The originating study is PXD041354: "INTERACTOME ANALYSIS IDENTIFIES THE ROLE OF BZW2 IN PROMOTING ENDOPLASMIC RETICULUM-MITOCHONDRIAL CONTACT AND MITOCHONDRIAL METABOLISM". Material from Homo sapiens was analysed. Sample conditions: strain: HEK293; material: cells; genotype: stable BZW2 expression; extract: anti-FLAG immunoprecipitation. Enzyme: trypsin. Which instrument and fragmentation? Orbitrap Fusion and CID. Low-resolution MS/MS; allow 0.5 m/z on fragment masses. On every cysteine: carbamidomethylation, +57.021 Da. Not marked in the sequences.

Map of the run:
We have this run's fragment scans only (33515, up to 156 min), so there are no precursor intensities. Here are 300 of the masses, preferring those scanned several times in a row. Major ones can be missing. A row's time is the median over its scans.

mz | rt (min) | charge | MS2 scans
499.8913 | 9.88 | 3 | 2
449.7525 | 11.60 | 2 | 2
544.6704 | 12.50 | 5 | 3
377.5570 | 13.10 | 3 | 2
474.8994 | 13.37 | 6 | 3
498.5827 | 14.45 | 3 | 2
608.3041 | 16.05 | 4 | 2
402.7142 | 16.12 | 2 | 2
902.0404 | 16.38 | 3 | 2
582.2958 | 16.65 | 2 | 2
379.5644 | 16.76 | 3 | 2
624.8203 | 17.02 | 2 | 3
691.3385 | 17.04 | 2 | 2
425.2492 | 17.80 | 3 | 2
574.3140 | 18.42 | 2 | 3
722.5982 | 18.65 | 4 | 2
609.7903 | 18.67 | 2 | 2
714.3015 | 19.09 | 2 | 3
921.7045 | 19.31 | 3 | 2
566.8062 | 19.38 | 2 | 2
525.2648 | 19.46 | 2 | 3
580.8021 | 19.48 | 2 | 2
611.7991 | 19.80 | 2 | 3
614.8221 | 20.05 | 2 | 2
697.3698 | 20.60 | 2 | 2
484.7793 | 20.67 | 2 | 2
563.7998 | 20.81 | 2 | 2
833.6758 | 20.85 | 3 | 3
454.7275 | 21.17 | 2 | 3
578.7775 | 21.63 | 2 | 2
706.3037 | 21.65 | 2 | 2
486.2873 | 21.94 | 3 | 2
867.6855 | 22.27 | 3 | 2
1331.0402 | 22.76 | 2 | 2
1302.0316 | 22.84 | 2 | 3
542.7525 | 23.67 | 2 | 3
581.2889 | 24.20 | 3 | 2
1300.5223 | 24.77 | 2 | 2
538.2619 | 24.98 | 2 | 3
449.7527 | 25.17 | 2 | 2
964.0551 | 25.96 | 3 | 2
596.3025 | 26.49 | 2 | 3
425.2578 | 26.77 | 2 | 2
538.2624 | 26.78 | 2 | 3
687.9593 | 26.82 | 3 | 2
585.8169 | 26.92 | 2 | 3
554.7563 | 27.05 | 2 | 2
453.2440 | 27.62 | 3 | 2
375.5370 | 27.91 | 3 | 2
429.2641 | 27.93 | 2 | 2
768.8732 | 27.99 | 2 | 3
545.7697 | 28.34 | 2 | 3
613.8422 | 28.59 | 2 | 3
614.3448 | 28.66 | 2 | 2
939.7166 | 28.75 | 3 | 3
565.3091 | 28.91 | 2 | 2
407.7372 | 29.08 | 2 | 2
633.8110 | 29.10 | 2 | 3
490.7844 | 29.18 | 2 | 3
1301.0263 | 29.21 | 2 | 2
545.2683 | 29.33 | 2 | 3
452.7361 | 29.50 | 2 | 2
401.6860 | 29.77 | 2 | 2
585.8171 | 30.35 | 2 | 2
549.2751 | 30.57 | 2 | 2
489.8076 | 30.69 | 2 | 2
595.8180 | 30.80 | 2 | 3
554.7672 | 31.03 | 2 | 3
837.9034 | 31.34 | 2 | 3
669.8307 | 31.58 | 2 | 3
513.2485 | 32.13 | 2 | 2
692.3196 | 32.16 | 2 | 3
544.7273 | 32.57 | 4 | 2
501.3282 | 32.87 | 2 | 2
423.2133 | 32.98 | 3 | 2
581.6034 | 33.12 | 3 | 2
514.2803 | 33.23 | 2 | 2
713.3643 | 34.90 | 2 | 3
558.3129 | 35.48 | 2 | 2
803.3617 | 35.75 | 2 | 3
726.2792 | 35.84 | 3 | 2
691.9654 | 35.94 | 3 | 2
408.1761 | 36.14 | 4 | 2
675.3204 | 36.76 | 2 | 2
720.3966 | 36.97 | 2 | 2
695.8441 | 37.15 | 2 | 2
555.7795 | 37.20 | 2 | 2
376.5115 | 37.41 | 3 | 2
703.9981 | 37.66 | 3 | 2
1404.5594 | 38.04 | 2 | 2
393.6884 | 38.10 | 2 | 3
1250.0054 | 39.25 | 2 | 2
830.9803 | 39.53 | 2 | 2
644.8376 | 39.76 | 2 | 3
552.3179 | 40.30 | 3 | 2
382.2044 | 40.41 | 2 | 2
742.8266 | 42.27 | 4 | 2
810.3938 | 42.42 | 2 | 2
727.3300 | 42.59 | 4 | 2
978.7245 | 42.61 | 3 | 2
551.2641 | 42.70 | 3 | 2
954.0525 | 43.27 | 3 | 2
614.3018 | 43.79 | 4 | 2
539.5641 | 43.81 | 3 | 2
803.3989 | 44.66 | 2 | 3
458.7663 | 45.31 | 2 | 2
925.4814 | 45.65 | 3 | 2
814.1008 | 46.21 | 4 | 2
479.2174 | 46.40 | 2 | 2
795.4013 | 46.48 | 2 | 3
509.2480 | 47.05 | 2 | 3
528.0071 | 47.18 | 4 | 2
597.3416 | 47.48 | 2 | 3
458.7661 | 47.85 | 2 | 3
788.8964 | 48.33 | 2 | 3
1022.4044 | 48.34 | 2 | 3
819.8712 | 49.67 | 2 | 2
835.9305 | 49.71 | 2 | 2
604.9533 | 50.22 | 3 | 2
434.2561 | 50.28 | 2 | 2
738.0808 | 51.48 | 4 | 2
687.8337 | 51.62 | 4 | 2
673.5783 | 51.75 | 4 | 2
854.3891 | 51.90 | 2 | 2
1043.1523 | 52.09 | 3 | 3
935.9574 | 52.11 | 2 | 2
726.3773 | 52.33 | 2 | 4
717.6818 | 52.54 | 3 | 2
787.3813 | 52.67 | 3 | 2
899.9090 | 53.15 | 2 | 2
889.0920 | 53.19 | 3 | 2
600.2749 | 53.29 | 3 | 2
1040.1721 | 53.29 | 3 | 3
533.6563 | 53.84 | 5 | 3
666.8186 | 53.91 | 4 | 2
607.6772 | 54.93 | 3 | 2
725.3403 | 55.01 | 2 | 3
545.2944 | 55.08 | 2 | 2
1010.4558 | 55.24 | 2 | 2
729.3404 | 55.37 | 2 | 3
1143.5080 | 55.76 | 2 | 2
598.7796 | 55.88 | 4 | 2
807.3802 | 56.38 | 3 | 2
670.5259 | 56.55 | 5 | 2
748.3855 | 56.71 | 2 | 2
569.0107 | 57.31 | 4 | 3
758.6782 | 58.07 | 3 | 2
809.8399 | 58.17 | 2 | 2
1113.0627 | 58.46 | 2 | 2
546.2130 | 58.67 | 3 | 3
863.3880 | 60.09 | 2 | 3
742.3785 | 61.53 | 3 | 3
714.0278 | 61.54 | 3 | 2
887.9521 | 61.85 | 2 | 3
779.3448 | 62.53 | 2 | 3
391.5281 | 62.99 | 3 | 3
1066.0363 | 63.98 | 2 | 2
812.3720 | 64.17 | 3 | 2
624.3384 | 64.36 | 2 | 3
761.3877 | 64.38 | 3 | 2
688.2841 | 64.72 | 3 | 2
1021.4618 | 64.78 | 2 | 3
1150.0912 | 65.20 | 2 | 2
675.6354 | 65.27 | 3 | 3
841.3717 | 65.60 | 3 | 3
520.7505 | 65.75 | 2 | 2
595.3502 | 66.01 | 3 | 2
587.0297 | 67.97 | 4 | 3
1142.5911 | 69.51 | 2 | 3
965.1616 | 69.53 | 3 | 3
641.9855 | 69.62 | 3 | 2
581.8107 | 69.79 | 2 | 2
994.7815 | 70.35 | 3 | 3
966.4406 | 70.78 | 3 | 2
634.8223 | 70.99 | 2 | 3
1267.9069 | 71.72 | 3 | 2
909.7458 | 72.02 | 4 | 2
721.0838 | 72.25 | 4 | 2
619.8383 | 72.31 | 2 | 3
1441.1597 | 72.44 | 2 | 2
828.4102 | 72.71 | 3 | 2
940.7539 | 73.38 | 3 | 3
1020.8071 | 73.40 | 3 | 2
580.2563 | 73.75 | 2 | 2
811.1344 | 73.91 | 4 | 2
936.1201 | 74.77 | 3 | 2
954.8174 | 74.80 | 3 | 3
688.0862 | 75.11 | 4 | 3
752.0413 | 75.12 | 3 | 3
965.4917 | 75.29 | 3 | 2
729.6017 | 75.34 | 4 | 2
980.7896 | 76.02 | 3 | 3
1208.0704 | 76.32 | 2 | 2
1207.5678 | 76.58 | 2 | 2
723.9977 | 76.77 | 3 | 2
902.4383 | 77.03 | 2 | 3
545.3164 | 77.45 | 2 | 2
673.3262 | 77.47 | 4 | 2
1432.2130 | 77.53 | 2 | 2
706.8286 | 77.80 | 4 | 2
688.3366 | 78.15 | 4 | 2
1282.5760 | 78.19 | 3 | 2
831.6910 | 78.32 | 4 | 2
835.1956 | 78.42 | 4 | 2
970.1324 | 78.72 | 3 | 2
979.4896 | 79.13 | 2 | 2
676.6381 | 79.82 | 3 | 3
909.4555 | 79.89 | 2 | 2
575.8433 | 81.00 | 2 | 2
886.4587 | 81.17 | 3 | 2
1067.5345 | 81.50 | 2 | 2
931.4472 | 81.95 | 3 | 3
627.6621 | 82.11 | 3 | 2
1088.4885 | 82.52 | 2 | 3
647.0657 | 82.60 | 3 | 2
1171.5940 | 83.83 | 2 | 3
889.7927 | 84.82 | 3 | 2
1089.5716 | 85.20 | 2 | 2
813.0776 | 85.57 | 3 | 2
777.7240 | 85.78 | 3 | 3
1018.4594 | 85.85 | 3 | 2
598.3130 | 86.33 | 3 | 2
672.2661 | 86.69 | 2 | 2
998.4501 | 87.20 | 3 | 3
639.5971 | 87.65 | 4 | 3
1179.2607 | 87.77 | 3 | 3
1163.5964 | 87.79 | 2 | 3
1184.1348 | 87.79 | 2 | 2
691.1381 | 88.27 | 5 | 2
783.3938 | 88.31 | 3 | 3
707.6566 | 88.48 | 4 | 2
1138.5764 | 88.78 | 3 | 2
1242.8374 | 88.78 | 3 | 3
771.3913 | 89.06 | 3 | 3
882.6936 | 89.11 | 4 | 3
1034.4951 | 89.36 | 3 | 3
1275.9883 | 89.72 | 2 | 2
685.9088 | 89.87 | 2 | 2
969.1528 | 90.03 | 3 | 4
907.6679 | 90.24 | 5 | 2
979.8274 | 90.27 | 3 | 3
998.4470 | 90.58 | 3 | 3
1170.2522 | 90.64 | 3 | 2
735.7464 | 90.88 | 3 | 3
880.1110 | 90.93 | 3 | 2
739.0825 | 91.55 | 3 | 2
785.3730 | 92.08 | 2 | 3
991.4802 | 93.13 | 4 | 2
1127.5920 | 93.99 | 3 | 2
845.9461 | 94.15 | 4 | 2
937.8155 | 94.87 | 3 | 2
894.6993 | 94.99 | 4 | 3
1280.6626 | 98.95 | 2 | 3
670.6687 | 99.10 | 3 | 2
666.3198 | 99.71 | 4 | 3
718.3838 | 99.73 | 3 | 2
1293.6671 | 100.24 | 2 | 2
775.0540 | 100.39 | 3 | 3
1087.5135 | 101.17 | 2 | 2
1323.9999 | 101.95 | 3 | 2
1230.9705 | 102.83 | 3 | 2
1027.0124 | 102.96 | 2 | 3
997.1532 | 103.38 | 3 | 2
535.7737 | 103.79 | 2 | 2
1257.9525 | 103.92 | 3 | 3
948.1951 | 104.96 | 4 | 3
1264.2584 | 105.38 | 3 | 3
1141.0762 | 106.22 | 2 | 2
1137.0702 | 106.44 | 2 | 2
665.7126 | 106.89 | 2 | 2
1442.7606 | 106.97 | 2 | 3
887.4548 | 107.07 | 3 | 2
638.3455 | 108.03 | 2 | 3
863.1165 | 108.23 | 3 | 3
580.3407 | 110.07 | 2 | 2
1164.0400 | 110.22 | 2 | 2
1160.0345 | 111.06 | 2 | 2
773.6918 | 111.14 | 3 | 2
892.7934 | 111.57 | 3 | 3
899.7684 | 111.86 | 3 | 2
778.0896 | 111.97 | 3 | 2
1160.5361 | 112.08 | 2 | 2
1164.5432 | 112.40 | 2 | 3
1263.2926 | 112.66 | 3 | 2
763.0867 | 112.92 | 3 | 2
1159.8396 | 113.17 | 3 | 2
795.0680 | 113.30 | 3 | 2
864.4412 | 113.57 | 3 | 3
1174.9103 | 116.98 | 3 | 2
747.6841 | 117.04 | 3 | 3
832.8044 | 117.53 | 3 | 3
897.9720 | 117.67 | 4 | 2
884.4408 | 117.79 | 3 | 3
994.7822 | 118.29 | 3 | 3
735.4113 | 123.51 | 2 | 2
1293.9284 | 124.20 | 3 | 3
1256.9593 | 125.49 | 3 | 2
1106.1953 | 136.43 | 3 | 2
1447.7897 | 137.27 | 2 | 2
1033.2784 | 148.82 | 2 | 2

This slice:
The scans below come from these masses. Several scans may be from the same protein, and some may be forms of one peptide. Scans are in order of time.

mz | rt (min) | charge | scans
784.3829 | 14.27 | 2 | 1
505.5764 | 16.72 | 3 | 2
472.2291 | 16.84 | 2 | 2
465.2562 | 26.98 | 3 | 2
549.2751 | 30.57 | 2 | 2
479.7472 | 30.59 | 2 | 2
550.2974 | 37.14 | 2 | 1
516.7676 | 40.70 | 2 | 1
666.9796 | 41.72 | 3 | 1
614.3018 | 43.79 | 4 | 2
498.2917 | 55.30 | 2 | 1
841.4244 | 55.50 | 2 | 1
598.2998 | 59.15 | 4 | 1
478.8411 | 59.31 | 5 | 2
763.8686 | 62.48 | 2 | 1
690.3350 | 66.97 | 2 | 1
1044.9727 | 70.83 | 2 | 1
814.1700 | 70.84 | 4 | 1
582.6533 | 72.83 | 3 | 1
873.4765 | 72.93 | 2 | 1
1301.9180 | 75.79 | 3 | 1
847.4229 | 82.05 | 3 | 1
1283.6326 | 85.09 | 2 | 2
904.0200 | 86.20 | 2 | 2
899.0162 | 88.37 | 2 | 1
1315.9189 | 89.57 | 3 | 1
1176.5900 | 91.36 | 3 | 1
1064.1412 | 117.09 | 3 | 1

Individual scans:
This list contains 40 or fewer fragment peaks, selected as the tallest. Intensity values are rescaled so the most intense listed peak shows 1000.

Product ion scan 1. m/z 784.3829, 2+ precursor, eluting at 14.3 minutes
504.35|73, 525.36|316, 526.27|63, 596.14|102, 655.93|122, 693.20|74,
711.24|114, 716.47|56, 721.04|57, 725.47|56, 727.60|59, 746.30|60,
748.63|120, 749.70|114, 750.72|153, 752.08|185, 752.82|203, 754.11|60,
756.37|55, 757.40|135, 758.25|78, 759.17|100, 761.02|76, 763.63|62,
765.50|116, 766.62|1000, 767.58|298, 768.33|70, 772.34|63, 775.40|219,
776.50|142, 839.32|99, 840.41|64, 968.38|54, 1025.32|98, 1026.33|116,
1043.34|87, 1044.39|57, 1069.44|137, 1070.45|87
Proposed sequence: EQLQTEQDAPAATR[Label:13C(6)15N(4)]
Conf.: 99%
Alternatives: -
From: E3 ubiquitin-protein ligase RNF170 (RNF170, Q96K19)
Assignments: 525.36 y5, 596.14 y6, 968.38 y9, 1069.44 y10, 655.93 y12++, 1043.34 b9, 693.20 y7-H2O, 1025.32 b9-H2O, 1026.33 b9-NH3, 711.24 y7 or b6-H2O, 839.32 y8 or b7-H2O, 775.40 p-H2O++, 526.27 y5 isotope, 1044.39 b9 isotope, 1070.45 y10 isotope

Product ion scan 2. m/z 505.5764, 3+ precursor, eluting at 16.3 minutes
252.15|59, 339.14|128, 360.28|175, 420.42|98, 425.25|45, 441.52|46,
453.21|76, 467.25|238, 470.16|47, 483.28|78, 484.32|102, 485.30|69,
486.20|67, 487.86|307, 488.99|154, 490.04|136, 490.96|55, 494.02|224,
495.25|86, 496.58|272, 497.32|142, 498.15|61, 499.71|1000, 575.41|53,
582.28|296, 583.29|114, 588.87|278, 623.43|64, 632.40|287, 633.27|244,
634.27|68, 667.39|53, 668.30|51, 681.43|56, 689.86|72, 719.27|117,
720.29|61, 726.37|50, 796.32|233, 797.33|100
Proposed sequence: R[Label:13C(6)15N(4)]GDFFYHSENPK[Label:13C(6)15N(2)]
Conf.: 99%
Alternatives: -
From: Transmembrane protein 43 (TMEM43, Q9BTV4)
Assignments: 252.15 y2, 495.25 y4, 582.28 y5, 719.27 y6, 360.28 y6++, 588.87 y9++, 339.14 b3, 796.32 b6, 467.25 b7++, 575.41 b9++, 632.40 b10++, 499.71 p-H2O+++, 583.29 y5 isotope, 720.29 y6 isotope, 797.33 b6 isotope

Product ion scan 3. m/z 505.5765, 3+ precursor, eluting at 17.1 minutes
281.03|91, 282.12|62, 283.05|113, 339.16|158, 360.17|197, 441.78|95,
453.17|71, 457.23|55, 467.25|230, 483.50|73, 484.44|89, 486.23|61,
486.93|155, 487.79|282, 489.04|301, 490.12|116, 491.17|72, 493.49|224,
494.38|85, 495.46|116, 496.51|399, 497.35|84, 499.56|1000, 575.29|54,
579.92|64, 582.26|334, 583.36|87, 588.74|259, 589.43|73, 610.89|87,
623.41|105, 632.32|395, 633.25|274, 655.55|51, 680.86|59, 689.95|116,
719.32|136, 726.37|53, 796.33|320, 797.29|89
The same precursor as scan 2. The peaks in common include scan 2's b6, b7++, b9++, b10++, y5, y6, y6++ and y9++.
Proposed sequence: R[Label:13C(6)15N(4)]GDFFYHSENPK[Label:13C(6)15N(2)]
Conf.: 99%
Alternatives: -
From: Transmembrane protein 43 (TMEM43, Q9BTV4)
Assignments: 582.26 y5, 719.32 y6, 360.17 y6++, 441.78 y7++, 588.74 y9++, 339.16 b3, 486.23 b4, 796.33 b6, 467.25 b7++, 575.29 b9++, 632.32 b10++, 680.86 b11++, 579.92 y9-H2O++, 623.41 b10-H2O++, 499.56 p-H2O+++, 583.36 y5 isotope, 797.29 b6 isotope

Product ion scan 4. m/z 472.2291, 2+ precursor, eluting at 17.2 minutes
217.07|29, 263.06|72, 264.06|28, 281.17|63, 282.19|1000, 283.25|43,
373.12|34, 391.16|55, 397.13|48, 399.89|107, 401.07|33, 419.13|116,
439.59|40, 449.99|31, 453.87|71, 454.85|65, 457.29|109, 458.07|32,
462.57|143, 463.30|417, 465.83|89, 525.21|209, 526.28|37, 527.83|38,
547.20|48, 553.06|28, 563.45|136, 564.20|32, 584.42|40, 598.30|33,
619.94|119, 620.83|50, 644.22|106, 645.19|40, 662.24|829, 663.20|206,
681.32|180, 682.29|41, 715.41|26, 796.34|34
Proposed sequence: FDGVQDPR[Label:13C(6)15N(4)]
Conf.: 99%
Alternatives: -
From: Membrane-associated progesterone receptor component 1 (PGRMC1, O00264)
Assignments: 282.19 y2, 397.13 y3, 525.21 y4, 681.32 y6, 796.34 y7, 263.06 b2, 419.13 b4, 547.20 b5, 662.24 b6, 644.22 b6-H2O, 391.16 a4, 463.30 p-H2O++, 526.28 y4 isotope, 663.20 b6 isotope, 682.29 y6 isotope

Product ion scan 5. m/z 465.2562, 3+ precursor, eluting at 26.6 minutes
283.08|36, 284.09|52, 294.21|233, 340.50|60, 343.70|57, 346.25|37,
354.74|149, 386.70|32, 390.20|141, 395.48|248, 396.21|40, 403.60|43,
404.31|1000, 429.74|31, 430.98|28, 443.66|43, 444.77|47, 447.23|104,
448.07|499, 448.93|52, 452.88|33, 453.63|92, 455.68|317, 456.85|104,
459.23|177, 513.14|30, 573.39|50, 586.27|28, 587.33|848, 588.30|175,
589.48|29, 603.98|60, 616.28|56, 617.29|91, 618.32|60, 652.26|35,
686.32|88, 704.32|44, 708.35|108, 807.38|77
Proposed sequence: QR[Label:13C(6)15N(4)]GDQLVPFSTK[Label:13C(6)15N(2)]
Conf.: 60%
Alternatives: something unlisted, probability 40%
From: Transmembrane protein 43 (TMEM43, Q9BTV4), if the peptide is right
Assignments: 587.33 y5, 294.21 y5++, 686.32 y6, 343.70 y6++, 708.35 b6, 354.74 b6++, 807.38 b7, 404.31 b7++, 452.88 b8++, 395.48 b7-H2O++, 459.23 p-H2O+++, 588.30 y5 isotope

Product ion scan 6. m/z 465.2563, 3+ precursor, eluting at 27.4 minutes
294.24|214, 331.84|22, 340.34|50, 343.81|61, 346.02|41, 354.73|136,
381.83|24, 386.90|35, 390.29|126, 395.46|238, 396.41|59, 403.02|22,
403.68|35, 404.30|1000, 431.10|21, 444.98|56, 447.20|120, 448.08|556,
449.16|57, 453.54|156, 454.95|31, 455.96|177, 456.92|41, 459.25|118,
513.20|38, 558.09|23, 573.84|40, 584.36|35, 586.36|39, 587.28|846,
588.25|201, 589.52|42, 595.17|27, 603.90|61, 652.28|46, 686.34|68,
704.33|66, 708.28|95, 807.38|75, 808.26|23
Proposed sequence: QR[Label:13C(6)15N(4)]GDQLVPFSTK[Label:13C(6)15N(2)]
Conf.: 60%
Alternatives: something unlisted, probability 40%
From: Transmembrane protein 43 (TMEM43, Q9BTV4), if the peptide is right
Assignments: 587.28 y5, 294.24 y5++, 686.34 y6, 343.81 y6++, 595.17 b5, 708.28 b6, 354.73 b6++, 807.38 b7, 404.30 b7++, 395.46 b7-H2O++, 459.25 p-H2O+++, 588.25 y5 isotope, 808.26 b7 isotope

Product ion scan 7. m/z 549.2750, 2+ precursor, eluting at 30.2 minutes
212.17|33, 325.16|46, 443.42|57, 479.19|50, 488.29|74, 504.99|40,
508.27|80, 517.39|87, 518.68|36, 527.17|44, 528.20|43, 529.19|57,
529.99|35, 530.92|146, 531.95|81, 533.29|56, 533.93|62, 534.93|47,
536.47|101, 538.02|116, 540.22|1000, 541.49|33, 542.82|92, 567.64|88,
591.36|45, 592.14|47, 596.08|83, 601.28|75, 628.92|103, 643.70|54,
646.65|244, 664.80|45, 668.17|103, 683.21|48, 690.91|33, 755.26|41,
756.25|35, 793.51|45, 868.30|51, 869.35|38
Proposed sequence: EYGM[Oxidation]IYLGK[Label:13C(6)15N(2)]
Conf.: 85%
Alternatives: something unlisted, probability 15%
From: Staphylococcal nuclease domain-containing protein 1 (SND1, Q7KZF4)
Assignments: 212.17 y2, 325.16 y3, 488.29 y4, 601.28 y5, 479.19 b4-H2O, 592.14 b5-H2O, 755.26 b6-H2O, 868.30 b7-H2O, 540.22 p-H2O++

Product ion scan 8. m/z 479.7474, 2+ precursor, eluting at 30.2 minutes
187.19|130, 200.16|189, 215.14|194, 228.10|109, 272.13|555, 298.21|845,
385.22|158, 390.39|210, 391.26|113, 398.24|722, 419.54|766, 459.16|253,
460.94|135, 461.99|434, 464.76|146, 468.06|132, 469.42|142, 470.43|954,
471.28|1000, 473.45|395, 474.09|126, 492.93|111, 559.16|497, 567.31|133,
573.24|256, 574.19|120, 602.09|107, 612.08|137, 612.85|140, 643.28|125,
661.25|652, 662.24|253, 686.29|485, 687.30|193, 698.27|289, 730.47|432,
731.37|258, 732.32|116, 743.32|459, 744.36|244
Proposed sequence: YPEVGDLR[Label:13C(6)15N(4)]
Conf.: 99%
Alternatives: -
From: Transmembrane protein 43 (TMEM43, Q9BTV4)
Assignments: 298.21 y2, 470.43 y4, 698.27 y6, 398.24 y7++, 390.39 b3, 661.25 b6, 643.28 b6-H2O, 662.24 b6 isotope

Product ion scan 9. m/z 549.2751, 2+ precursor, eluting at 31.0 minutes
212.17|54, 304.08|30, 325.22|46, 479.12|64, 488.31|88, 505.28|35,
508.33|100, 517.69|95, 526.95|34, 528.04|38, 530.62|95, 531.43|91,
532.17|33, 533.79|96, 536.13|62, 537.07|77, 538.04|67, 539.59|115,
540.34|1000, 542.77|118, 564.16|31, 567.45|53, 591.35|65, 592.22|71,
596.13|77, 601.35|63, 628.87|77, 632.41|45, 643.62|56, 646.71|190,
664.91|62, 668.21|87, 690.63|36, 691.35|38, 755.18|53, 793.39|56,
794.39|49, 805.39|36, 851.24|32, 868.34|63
The same precursor as scan 7. Shared peaks include that scan's y2, y3, y4 and y5.
Proposed sequence: EYGM[Oxidation]IYLGK[Label:13C(6)15N(2)]
Conf.: 99%
Alternatives: -
From: Staphylococcal nuclease domain-containing protein 1 (SND1, Q7KZF4)
Assignments: 212.17 y2, 325.22 y3, 488.31 y4, 601.35 y5, 805.39 y7, 479.12 b4-H2O, 592.22 b5-H2O, 755.18 b6-H2O, 868.34 b7-H2O, 540.34 p-H2O++

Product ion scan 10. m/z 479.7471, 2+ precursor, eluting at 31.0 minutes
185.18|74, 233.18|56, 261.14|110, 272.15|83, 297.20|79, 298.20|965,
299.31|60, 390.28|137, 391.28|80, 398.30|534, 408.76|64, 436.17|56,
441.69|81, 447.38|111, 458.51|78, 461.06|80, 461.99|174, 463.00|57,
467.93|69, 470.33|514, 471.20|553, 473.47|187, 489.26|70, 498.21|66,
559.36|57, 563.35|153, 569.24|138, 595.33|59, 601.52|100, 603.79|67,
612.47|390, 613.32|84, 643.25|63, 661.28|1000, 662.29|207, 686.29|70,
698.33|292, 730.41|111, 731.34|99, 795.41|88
The same precursor as scan 8. Shared peaks include that scan's b3, b6, y2, y4, y6 and y7++.
Proposed sequence: YPEVGDLR[Label:13C(6)15N(4)]
Conf.: 99%
Alternatives: -
From: Transmembrane protein 43 (TMEM43, Q9BTV4)
Assignments: 185.18 y1, 298.20 y2, 470.33 y4, 569.24 y5, 698.33 y6, 795.41 y7, 398.30 y7++, 261.14 b2, 390.28 b3, 489.26 b4, 661.28 b6, 643.25 b6-H2O, 233.18 a2, 662.29 b6 isotope

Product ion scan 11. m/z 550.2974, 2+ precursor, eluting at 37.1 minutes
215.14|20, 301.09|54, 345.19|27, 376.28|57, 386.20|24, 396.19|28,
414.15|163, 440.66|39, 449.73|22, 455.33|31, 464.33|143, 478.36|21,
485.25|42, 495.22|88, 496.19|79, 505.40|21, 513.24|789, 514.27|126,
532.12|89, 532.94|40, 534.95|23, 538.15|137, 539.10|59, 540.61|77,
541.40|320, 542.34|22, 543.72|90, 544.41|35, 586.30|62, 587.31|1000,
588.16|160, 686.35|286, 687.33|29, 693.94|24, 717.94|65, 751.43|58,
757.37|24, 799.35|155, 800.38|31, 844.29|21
Proposed sequence: GDQLVPFSTK[Label:13C(6)15N(2)]
Conf.: 99%
Alternatives: -
From: Transmembrane protein 43 (TMEM43, Q9BTV4)
Assignments: 587.31 y5, 686.35 y6, 799.35 y7, 464.33 y8++, 301.09 b3, 414.15 b4, 513.24 b5, 757.37 b7, 844.29 b8, 396.19 b4-H2O, 495.22 b5-H2O, 386.20 a4, 485.25 a5, 541.40 p-H2O++, 514.27 b5 isotope, 588.16 y5 isotope, 687.33 y6 isotope, 800.38 y7 isotope

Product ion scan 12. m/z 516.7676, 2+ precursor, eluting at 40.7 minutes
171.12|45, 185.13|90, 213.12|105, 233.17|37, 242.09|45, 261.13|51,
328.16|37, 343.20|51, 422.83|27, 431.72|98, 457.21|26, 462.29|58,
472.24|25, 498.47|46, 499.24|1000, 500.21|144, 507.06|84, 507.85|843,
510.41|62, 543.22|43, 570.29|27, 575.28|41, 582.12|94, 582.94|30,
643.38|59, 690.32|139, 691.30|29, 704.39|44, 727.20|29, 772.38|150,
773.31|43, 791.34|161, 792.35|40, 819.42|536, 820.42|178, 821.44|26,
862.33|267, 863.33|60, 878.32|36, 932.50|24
Proposed sequence: GLATFCLDK[Label:13C(6)15N(2)]
Conf.: 99%
Alternatives: -
From: Membrane-associated progesterone receptor component 1 (PGRMC1, O00264) (or a close relative)
Assignments: 543.22 y4, 690.32 y5, 791.34 y6, 862.33 y7, 431.72 y7++, 171.12 b2, 242.09 b3, 343.20 b4, 878.32 b8, 472.24 b5-H2O, 462.29 a5, 507.85 p-H2O++, 691.30 y5 isotope, 792.35 y6 isotope, 863.33 y7 isotope

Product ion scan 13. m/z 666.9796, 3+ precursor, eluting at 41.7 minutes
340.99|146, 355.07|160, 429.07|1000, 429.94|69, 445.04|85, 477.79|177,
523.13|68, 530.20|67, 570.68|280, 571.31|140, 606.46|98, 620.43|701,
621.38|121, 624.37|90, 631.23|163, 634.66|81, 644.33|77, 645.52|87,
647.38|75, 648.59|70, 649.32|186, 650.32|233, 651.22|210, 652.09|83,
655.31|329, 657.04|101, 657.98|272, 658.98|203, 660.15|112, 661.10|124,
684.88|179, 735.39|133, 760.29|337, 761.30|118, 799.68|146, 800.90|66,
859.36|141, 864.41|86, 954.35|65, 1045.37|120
Proposed sequence: R[Label:13C(6)15N(4)]HVEMYQWVETEESR[Label:13C(6)15N(4)]
Conf.: 99%
Alternatives: -
From: Transmembrane protein 43 (TMEM43, Q9BTV4)
Assignments: 530.20 y4, 631.23 y5, 760.29 y6, 859.36 y7, 1045.37 y8, 523.13 y8++, 954.35 b7, 477.79 b7++, 570.68 b8++, 620.43 b9++, 684.88 b10++, 735.39 b11++, 799.68 b12++, 864.41 b13++, 661.10 p-H2O+++, 761.30 y6 isotope

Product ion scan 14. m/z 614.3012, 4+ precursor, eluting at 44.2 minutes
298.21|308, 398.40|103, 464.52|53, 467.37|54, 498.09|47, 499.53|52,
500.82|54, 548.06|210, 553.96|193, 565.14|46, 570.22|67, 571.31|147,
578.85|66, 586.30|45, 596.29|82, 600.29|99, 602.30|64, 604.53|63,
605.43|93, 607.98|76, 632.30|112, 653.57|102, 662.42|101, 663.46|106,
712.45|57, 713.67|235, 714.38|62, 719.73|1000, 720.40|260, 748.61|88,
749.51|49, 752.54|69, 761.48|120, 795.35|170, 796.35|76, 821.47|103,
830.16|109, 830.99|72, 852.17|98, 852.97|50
Relative to scan 3, the neutral mass is about 939.47 Da heavier. The peaks in common include scan 3's b7++ and b10++. Moved by the same mass, divided by the ion's charge: that scan's y6++ to 830.16 (y14++ here).
Proposed sequence: R[Label:13C(6)15N(4)]GDFFYHSENPK[Label:13C(6)15N(2)]YPEVGDLR[Label:13C(6)15N(4)]
Conf.: 99%
Alternatives: -
From: Transmembrane protein 43 (TMEM43, Q9BTV4)
Assignments: 298.21 y2, 795.35 y7, 596.29 y10++, 653.57 y11++, 761.48 y13++, 830.16 y14++, 467.37 b7++, 632.30 b10++, 662.42 b16+++, 719.73 b18+++, 553.96 y14+++ or b13+++

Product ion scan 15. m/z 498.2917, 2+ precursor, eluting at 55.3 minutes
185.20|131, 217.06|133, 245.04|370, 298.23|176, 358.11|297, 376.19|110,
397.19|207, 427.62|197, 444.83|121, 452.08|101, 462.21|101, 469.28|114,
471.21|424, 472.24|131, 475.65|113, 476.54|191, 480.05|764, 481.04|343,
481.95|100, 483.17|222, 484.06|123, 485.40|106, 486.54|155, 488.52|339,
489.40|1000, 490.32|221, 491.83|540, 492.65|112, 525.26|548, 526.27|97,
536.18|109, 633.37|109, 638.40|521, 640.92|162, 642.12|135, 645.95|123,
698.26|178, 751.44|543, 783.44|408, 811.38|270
Proposed sequence: DELLQVLR[Label:13C(6)15N(4)]
Conf.: 99%
Alternatives: -
From: Calcineurin B homologous protein 1 (CHP1, Q99653)
Assignments: 185.20 y1, 298.23 y2, 397.19 y3, 525.26 y4, 638.40 y5, 751.44 y6, 376.19 y6++, 245.04 b2, 358.11 b3, 471.21 b4, 698.26 b6, 811.38 b7, 217.06 a2, 489.40 p-H2O++, 472.24 b4 isotope, 526.27 y4 isotope

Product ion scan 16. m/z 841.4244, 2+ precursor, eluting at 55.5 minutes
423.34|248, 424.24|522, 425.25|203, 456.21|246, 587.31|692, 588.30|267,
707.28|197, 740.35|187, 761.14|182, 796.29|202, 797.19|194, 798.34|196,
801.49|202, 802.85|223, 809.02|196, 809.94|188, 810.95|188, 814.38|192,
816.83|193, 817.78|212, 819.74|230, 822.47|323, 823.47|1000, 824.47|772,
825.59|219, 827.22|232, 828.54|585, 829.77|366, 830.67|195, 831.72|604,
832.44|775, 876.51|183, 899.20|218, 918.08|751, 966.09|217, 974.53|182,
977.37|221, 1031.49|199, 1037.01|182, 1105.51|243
Proposed sequence: YSQTGNYELAVALSR[Label:13C(6)15N(4)]
Conf.: 30%
Alternatives: something unlisted, probability 70%
From: Dolichyl-diphosphooligosaccharide--protein glycosyltransferase 48 kDa subunit (DDOST, P39656), if the peptide is right
Assignments: 456.21 y4, 1031.49 y9, 814.38 b7, 796.29 b7-H2O, 832.44 p-H2O++

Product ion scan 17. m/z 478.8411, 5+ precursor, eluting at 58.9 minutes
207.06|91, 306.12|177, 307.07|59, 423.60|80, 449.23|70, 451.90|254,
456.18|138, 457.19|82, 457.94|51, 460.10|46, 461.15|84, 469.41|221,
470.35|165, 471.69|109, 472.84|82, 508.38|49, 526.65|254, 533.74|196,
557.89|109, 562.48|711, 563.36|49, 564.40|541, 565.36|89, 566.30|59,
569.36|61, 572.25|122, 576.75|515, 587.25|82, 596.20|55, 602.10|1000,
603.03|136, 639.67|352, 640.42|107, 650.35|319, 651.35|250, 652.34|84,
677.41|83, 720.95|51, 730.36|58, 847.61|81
Proposed sequence: SGDTLLLLHHGDFSAEEVFHR[Label:13C(6)15N(4)]
Conf.: 99%
Alternatives: -
From: Transmembrane protein 43 (TMEM43, Q9BTV4)
Assignments: 469.41 y3, 449.23 y7++, 720.95 y12++, 526.65 y13+++, 564.40 y14+++, 602.10 y15+++, 639.67 y16+++, 677.41 y17+++, 587.25 b6, 847.61 b16++, 456.18 b5-H2O, 569.36 b6-H2O

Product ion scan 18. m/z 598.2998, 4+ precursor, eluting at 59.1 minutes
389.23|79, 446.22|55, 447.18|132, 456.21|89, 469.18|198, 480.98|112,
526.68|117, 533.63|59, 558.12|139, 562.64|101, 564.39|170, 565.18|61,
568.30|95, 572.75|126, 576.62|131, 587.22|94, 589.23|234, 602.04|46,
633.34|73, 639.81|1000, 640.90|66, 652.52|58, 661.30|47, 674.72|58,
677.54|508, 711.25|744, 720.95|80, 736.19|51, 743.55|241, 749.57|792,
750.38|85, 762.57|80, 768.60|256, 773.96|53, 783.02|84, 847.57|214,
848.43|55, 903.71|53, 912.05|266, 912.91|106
The same neutral mass as scan 17, at another charge and at about the same time. Shared peaks include scan 17's b6, b16++, y3, y12++, y13+++, y15+++, y16+++ and y17+++.
Proposed sequence: SGDTLLLLHHGDFSAEEVFHR[Label:13C(6)15N(4)]
Conf.: 99%
Alternatives: -
From: Transmembrane protein 43 (TMEM43, Q9BTV4)
Assignments: 469.18 y3, 568.30 y4, 652.52 y11++, 720.95 y12++, 480.98 y12+++, 526.68 y13+++, 602.04 y15+++, 639.81 y16+++, 677.54 y17+++, 711.25 y18+++, 749.57 y19+++, 768.60 y20+++, 587.22 b6, 572.75 b11++, 783.02 b15++, 847.57 b16++, 912.05 b17++, 456.21 b5-H2O, 773.96 b15-H2O++, 446.22 a5

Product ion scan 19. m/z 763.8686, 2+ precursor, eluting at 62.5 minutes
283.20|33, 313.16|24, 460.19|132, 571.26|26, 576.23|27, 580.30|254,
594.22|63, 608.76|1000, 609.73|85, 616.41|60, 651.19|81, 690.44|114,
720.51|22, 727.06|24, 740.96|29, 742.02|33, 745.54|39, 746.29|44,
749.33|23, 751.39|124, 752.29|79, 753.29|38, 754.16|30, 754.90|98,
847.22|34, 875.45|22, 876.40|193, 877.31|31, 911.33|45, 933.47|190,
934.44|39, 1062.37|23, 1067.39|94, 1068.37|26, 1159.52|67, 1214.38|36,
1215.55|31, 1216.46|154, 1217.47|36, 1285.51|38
Proposed sequence: FYGPEGPYGVFAGR[Label:13C(6)15N(4)]
Conf.: 99%
Alternatives: -
From: Membrane-associated progesterone receptor component 1 (PGRMC1, O00264)
Assignments: 313.16 y3, 460.19 y4, 616.41 y6, 876.40 y8, 933.47 y9, 1062.37 y10, 1159.52 y11, 580.30 y11++, 1216.46 y12, 608.76 y12++, 690.44 y13++, 594.22 b5, 651.19 b6, 911.33 b8, 1067.39 b10, 1214.38 b11, 1285.51 b12, 571.26 y11-H2O++, 576.23 b5-H2O, 283.20 a2, 754.90 p-H2O++, 877.31 y8 isotope, 934.44 y9 isotope, 1068.37 b10 isotope, 1215.55 b11 isotope, 1217.47 y12 isotope

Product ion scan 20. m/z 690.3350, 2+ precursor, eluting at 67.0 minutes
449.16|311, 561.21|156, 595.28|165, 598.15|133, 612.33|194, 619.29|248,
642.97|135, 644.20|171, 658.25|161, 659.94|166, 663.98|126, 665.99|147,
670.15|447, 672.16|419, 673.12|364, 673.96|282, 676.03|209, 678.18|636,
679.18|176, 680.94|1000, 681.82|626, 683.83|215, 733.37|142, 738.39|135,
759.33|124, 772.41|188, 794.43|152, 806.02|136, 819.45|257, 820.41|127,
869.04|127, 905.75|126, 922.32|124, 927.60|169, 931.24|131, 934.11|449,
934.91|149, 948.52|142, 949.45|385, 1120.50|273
Proposed sequence: not identified

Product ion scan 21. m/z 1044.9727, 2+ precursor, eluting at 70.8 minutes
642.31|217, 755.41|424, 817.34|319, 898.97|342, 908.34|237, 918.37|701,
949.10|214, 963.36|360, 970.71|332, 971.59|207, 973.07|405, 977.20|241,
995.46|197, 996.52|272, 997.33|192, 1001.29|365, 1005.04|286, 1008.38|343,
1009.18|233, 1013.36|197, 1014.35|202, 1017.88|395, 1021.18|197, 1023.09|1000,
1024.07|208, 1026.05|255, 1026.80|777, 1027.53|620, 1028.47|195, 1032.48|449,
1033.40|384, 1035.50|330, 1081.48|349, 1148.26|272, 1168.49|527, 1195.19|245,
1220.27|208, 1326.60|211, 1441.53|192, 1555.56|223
Proposed sequence: EYQLNDSASYYLNDLDR[Label:13C(6)15N(4)]
Conf.: 99%
Alternatives: -
From: Guanine nucleotide-binding protein G(i) subunit alpha-3 (GNAI3, P08754)
Assignments: 642.31 y5, 755.41 y6, 918.37 y7, 1081.48 y8, 1168.49 y9, 1326.60 y11, 1441.53 y12, 1555.56 y13, 898.97 y15++, 1008.38 b9, 1009.18 b9 isotope

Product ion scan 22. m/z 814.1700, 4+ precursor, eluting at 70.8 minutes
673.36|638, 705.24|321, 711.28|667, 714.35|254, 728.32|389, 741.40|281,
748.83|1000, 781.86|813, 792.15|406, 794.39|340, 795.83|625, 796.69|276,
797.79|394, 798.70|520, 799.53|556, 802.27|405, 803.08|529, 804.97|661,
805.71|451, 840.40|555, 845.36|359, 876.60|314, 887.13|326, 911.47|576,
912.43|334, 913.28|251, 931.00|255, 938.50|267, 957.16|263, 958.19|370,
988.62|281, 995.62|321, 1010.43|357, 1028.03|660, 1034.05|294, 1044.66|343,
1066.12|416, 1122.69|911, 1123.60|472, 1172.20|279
Proposed sequence: TAVIDHHNYDISDLGQHTLIVADTENLLK[Label:13C(6)15N(2)]
Conf.: 90%
Alternatives: -
From: Dolichyl-diphosphooligosaccharide--protein glycosyltransferase 48 kDa subunit (DDOST, P39656)
Assignments: 840.40 y7, 911.47 y8, 1010.43 y9, 802.27 y14++, 887.13 y16++, 1044.66 y19++, 957.16 y25+++, 741.40 b13++, 797.79 b14++, 1066.12 b19++, 1122.69 b20++, 1172.20 b21++, 1034.05 b28+++, 912.43 y8 isotope

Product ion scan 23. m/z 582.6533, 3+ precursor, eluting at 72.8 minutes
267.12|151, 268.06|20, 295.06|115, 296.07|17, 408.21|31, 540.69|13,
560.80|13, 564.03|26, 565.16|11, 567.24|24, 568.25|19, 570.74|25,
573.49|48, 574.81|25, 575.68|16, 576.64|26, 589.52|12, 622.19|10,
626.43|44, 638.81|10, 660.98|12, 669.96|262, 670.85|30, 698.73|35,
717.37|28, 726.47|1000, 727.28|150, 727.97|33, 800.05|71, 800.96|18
Proposed sequence: FFLSSGLIDK[Label:13C(6)15N(2)]VDNFK[Label:13C(6)15N(2)]
Conf.: 90%
Alternatives: -
From: Transmembrane protein 43 (TMEM43, Q9BTV4)
Assignments: 626.43 y11++, 669.96 y12++, 726.47 y13++, 800.05 y14++, 295.06 b2, 408.21 b3, 717.37 y13-H2O++, 267.12 a2

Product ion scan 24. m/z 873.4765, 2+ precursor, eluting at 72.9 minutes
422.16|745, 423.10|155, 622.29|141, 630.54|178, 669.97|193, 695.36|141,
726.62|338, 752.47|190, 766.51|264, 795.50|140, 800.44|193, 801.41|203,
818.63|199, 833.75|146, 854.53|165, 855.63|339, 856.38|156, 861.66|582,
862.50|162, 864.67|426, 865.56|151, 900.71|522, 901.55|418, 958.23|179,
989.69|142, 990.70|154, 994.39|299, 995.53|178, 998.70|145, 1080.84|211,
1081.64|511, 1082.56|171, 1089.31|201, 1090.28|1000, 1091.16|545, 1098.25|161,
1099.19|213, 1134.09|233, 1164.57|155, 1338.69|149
Proposed sequence: FFLSSGLIDK[Label:13C(6)15N(2)]VDNFK[Label:13C(6)15N(2)]
Conf.: 99%
Alternatives: -
From: Transmembrane protein 43 (TMEM43, Q9BTV4)
Assignments: 630.54 y5, 766.51 y6, 994.39 y8, 1164.57 y10, 1338.69 y12, 669.97 y12++, 726.62 y13++, 752.47 b7, 864.67 p-H2O++, 995.53 y8 isotope

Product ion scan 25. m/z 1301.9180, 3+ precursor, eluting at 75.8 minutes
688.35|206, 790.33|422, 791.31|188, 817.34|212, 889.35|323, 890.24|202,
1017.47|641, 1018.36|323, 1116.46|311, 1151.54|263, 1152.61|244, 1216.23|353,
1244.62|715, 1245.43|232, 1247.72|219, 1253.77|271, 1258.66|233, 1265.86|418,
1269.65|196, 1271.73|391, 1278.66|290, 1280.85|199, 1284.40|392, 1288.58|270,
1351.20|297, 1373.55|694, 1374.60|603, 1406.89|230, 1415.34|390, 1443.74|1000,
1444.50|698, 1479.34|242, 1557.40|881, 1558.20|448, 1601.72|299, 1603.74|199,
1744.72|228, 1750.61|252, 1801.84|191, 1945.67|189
Proposed sequence: STEEQLEEQQQQEEEVEEVEVEQVQVEADAQEK as its M+1 isotope
Conf.: 90%
Alternatives: -
From: BTB/POZ domain-containing protein KCTD17 (KCTD17, Q8N5Z5)
Assignments: 790.33 y7, 889.35 y8, 1017.47 y9, 1116.46 y10, 1244.62 y11, 1373.55 y12, 1601.72 y14, 1351.20 y23++, 1415.34 y24++, 1479.34 y25++, 688.35 b6, 817.34 b7, 1151.54 b19++, 1216.23 b20++, 1265.86 b21++, 1443.74 b24++, 1557.40 b26++, 1750.61 b30++, 791.31 y7 isotope, 890.24 y8 isotope, 1018.36 y9 isotope, 1245.43 y11 isotope, 1374.60 y12 isotope

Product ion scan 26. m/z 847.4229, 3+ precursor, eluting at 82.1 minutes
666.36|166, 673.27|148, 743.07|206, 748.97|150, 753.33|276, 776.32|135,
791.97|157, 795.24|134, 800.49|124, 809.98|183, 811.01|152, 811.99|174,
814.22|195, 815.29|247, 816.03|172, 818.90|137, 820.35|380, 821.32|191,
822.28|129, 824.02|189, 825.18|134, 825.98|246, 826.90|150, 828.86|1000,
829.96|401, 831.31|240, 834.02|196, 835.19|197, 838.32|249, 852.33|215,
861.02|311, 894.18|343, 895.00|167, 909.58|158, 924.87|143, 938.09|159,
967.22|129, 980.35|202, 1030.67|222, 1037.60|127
Proposed sequence: LASYWAQPQDALSQEVSPEVWK[Label:13C(6)15N(2)]
Conf.: 85%
Alternatives: something unlisted, probability 15%
From: Acylglycerol kinase, mitochondrial (AGK, Q53H12)
Assignments: 666.36 y5, 753.33 y6, 852.33 y7, 861.02 y15++, 924.87 y16++, 820.35 b7, 894.18 b16++, 938.09 b17++, 821.32 b7 isotope

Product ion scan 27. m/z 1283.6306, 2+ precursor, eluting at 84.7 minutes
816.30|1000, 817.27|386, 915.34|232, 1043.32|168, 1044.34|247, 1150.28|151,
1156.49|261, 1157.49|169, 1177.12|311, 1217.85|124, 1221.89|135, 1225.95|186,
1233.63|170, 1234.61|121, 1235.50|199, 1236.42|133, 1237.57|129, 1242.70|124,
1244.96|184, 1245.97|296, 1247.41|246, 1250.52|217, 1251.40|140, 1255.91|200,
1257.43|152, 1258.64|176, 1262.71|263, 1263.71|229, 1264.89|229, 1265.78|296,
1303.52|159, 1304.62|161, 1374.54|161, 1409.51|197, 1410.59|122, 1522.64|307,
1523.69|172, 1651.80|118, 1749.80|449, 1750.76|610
Proposed sequence: VLPAQATEYAFAFIQVPQDDDAR as its M+1 isotope
Conf.: 30%
Alternatives: VLPAQ[Deamidated]ATEYAFAFIQVPQDDDAR, probability 25%; VLPAQATEYAFAFIQ[Deamidated]VPQDDDAR, probability 5%; something unlisted, probability 40%
From: Staphylococcal nuclease domain-containing protein 1 (SND1, Q7KZF4), if the peptide is right
Assignments, assuming the first: 816.30 y7, 915.34 y8, 1043.32 y9, 1156.49 y10, 1303.52 y11, 1374.54 y12, 1177.12 y21++, 1233.63 y22++, 1044.34 b10, 1262.71 b12, 1409.51 b13, 1522.64 b14, 1749.80 b16, 817.27 y7 isotope, 1157.49 y10 isotope, 1263.71 b12 isotope, 1304.62 y11 isotope, 1410.59 b13 isotope, 1523.69 b14 isotope

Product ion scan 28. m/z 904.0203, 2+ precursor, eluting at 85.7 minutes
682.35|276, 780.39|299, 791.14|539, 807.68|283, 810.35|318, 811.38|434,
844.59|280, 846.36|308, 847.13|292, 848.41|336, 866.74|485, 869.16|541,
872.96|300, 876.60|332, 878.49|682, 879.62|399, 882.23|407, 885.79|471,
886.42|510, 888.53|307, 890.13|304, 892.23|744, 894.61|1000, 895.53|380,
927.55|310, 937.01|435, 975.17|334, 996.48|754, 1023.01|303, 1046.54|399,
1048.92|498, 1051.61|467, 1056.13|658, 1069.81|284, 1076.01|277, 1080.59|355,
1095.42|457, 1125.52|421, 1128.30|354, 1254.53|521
Proposed sequence: LLQVVEEPQALAAFLR[Label:13C(6)15N(4)]
Conf.: 40%
Alternatives: something unlisted, probability 60%
From: Glutamate-rich WD repeat-containing protein 1 (GRWD1, Q9BQ67), if the peptide is right
Assignments: 996.48 y9, 1125.52 y10, 1254.53 y11, 791.14 y14++, 682.35 b6, 811.38 b7

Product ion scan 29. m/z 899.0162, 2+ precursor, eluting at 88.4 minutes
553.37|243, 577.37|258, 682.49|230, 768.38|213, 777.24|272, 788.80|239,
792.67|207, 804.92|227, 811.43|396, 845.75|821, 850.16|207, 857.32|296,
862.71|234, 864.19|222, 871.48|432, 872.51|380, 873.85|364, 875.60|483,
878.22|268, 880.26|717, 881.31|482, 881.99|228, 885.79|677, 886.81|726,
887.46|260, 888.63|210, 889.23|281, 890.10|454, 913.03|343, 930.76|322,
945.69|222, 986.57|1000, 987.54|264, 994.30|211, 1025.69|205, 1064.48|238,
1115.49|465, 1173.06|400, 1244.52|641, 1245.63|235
Proposed sequence: LLQVVEEPQALAAFLR
Conf.: 90%
Alternatives: -
From: Glutamate-rich WD repeat-containing protein 1 (GRWD1, Q9BQ67)
Assignments: 577.37 y5, 986.57 y9, 1115.49 y10, 1244.52 y11, 553.37 b5, 682.49 b6, 811.43 b7, 890.10 p-H2O++, 987.54 y9 isotope, 1245.63 y11 isotope

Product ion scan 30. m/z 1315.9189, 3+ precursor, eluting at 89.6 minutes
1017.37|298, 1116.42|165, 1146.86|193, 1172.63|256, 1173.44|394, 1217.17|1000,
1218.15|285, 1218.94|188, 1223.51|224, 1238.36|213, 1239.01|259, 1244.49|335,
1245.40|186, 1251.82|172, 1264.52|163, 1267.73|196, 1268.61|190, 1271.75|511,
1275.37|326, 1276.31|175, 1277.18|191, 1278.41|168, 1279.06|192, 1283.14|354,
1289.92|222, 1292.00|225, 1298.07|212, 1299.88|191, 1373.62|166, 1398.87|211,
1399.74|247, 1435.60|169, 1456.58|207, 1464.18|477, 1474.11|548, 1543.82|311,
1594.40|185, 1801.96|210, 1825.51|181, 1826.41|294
Proposed sequence: [Carbamyl]-STEEQLEEQQQQEEEVEEVEVEQVQVEADAQEK
Conf.: 30%
Alternatives: something unlisted, probability 70%
From: BTB/POZ domain-containing protein KCTD17 (KCTD17, Q8N5Z5), if the peptide is right
Assignments: 1017.37 y9, 1116.42 y10, 1244.49 y11, 1223.51 y21++, 1543.82 y26++, 1173.44 b19++, 1373.62 y12 or b11

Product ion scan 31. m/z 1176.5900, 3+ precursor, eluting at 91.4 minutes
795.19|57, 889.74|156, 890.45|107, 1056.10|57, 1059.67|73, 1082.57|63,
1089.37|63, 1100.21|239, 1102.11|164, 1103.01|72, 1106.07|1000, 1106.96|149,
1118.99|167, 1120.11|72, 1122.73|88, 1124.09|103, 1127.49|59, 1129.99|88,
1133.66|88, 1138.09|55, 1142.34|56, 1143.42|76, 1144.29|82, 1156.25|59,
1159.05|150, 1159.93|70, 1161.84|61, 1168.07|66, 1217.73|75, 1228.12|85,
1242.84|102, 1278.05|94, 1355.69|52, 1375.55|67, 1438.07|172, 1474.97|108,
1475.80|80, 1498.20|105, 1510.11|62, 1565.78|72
Proposed sequence: VLPAQATEYAFAFIQVPQDDDAR[Label:13C(6)15N(4)]TDAVDSVVR[Label:13C(6)15N(4)]
Conf.: 90%
Alternatives: -
From: Staphylococcal nuclease domain-containing protein 1 (SND1, Q7KZF4)
Assignments: 889.74 y16++, 1133.66 y20++, 1242.84 y22++, 1278.05 y23++, 1474.97 y26++, 1510.11 y27++, 1106.07 y30+++

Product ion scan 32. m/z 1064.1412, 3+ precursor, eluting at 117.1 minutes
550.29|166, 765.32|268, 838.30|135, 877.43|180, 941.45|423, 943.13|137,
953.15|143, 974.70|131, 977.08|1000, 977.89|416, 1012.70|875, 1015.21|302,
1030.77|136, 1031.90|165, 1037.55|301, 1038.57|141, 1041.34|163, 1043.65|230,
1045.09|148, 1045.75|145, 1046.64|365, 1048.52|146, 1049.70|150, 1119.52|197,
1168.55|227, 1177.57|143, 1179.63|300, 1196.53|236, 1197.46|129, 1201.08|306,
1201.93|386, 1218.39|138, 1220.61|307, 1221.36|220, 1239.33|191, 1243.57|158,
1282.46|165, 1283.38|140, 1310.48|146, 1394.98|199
Proposed sequence: DEYDDLSDLTAAQQETLSDWESQFTFK[Label:13C(6)15N(2)]
Conf.: 90%
Alternatives: -
From: Membrane-associated progesterone receptor component 1 (PGRMC1, O00264)
Assignments: 550.29 y4, 765.32 y6, 1282.46 y10, 941.45 y15++, 977.08 y16++, 1012.70 y17++, 1119.52 y19++, 1220.61 y21++, 838.30 b7, 953.15 b8, 1394.98 b24++, 877.43 y14++ or y7-NH3, 1283.38 y10 isotope

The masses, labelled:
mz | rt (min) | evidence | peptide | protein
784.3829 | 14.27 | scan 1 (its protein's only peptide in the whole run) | EQLQTEQDAPAATR[Label:13C(6)15N(4)] | RNF170 (rests on one peptide)
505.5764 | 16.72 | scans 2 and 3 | R[Label:13C(6)15N(4)]GDFFYHSENPK[Label:13C(6)15N(2)] | TMEM43
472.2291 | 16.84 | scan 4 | FDGVQDPR[Label:13C(6)15N(4)] | PGRMC1
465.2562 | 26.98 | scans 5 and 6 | QR[Label:13C(6)15N(4)]GDQLVPFSTK[Label:13C(6)15N(2)] (uncertain) | TMEM43, if the peptide is right
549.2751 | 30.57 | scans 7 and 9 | EYGM[Oxidation]IYLGK[Label:13C(6)15N(2)] | SND1
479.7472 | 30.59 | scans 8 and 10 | YPEVGDLR[Label:13C(6)15N(4)] | TMEM43
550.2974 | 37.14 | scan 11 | GDQLVPFSTK[Label:13C(6)15N(2)] | TMEM43
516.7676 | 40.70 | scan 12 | GLATFCLDK[Label:13C(6)15N(2)] | PGRMC1 (or a close relative)
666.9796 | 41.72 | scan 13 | R[Label:13C(6)15N(4)]HVEMYQWVETEESR[Label:13C(6)15N(4)] | TMEM43
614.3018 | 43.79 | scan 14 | R[Label:13C(6)15N(4)]GDFFYHSENPK[Label:13C(6)15N(2)]YPEVGDLR[Label:13C(6)15N(4)] | TMEM43
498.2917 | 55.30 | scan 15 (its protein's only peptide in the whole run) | DELLQVLR[Label:13C(6)15N(4)] | CHP1 (rests on one peptide)
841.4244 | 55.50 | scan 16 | YSQTGNYELAVALSR[Label:13C(6)15N(4)] (only a guess) | DDOST, if the peptide is right
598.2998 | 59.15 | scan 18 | SGDTLLLLHHGDFSAEEVFHR[Label:13C(6)15N(4)] | TMEM43
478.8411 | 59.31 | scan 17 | SGDTLLLLHHGDFSAEEVFHR[Label:13C(6)15N(4)] | TMEM43
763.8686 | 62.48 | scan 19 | FYGPEGPYGVFAGR[Label:13C(6)15N(4)] | PGRMC1
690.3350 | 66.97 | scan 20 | unknown | -
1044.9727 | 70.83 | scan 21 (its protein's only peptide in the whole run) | EYQLNDSASYYLNDLDR[Label:13C(6)15N(4)] | GNAI3 (rests on one peptide)
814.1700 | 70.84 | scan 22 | TAVIDHHNYDISDLGQHTLIVADTENLLK[Label:13C(6)15N(2)] | DDOST
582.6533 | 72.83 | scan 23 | FFLSSGLIDK[Label:13C(6)15N(2)]VDNFK[Label:13C(6)15N(2)] | TMEM43
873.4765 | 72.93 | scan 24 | FFLSSGLIDK[Label:13C(6)15N(2)]VDNFK[Label:13C(6)15N(2)] | TMEM43
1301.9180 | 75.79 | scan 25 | STEEQLEEQQQQEEEVEEVEVEQVQVEADAQEK as its M+1 isotope | KCTD17
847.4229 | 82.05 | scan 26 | LASYWAQPQDALSQEVSPEVWK[Label:13C(6)15N(2)] | AGK
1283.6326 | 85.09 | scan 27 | VLPAQATEYAFAFIQVPQDDDAR as its M+1 isotope (only a guess) | SND1, if the peptide is right
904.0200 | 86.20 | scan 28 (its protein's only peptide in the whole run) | LLQVVEEPQALAAFLR[Label:13C(6)15N(4)] (only a guess) | GRWD1, if the peptide is right (rests on one peptide)
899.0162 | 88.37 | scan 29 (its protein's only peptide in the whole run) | LLQVVEEPQALAAFLR | GRWD1 (rests on one peptide)
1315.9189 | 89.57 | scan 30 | [Carbamyl]-STEEQLEEQQQQEEEVEEVEVEQVQVEADAQEK (only a guess) | KCTD17, if the peptide is right
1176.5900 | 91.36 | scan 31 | VLPAQATEYAFAFIQVPQDDDAR[Label:13C(6)15N(4)]TDAVDSVVR[Label:13C(6)15N(4)] | SND1
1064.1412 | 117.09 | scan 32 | DEYDDLSDLTAAQQETLSDWESQFTFK[Label:13C(6)15N(2)] | PGRMC1

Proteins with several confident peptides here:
- Scans 2, 3, 8, 10, 11, 13, 14, 17, 18, 23 and 24: 7 peptides of Transmembrane protein 43 (TMEM43, Q9BTV4). These scans cover residues 117-131, 190-204, 221-240 and 269-299 of its 400 residues. Scans 5 and 6 may belong here too.
- Scans 4, 12, 19 and 32: 4 peptides of Membrane-associated progesterone receptor component 1 (PGRMC1, O00264). These scans cover residues 81-88, 106-119, 124-132 and 137-163 of its 195 residues. 1 of the peptides could also come from a close relative.
- Scans 7, 9 and 31: 2 peptides of Staphylococcal nuclease domain-containing protein 1 (SND1, Q7KZF4). These scans cover residues 108-116 and 788-819 of its 910 residues. Scan 27 may belong here too.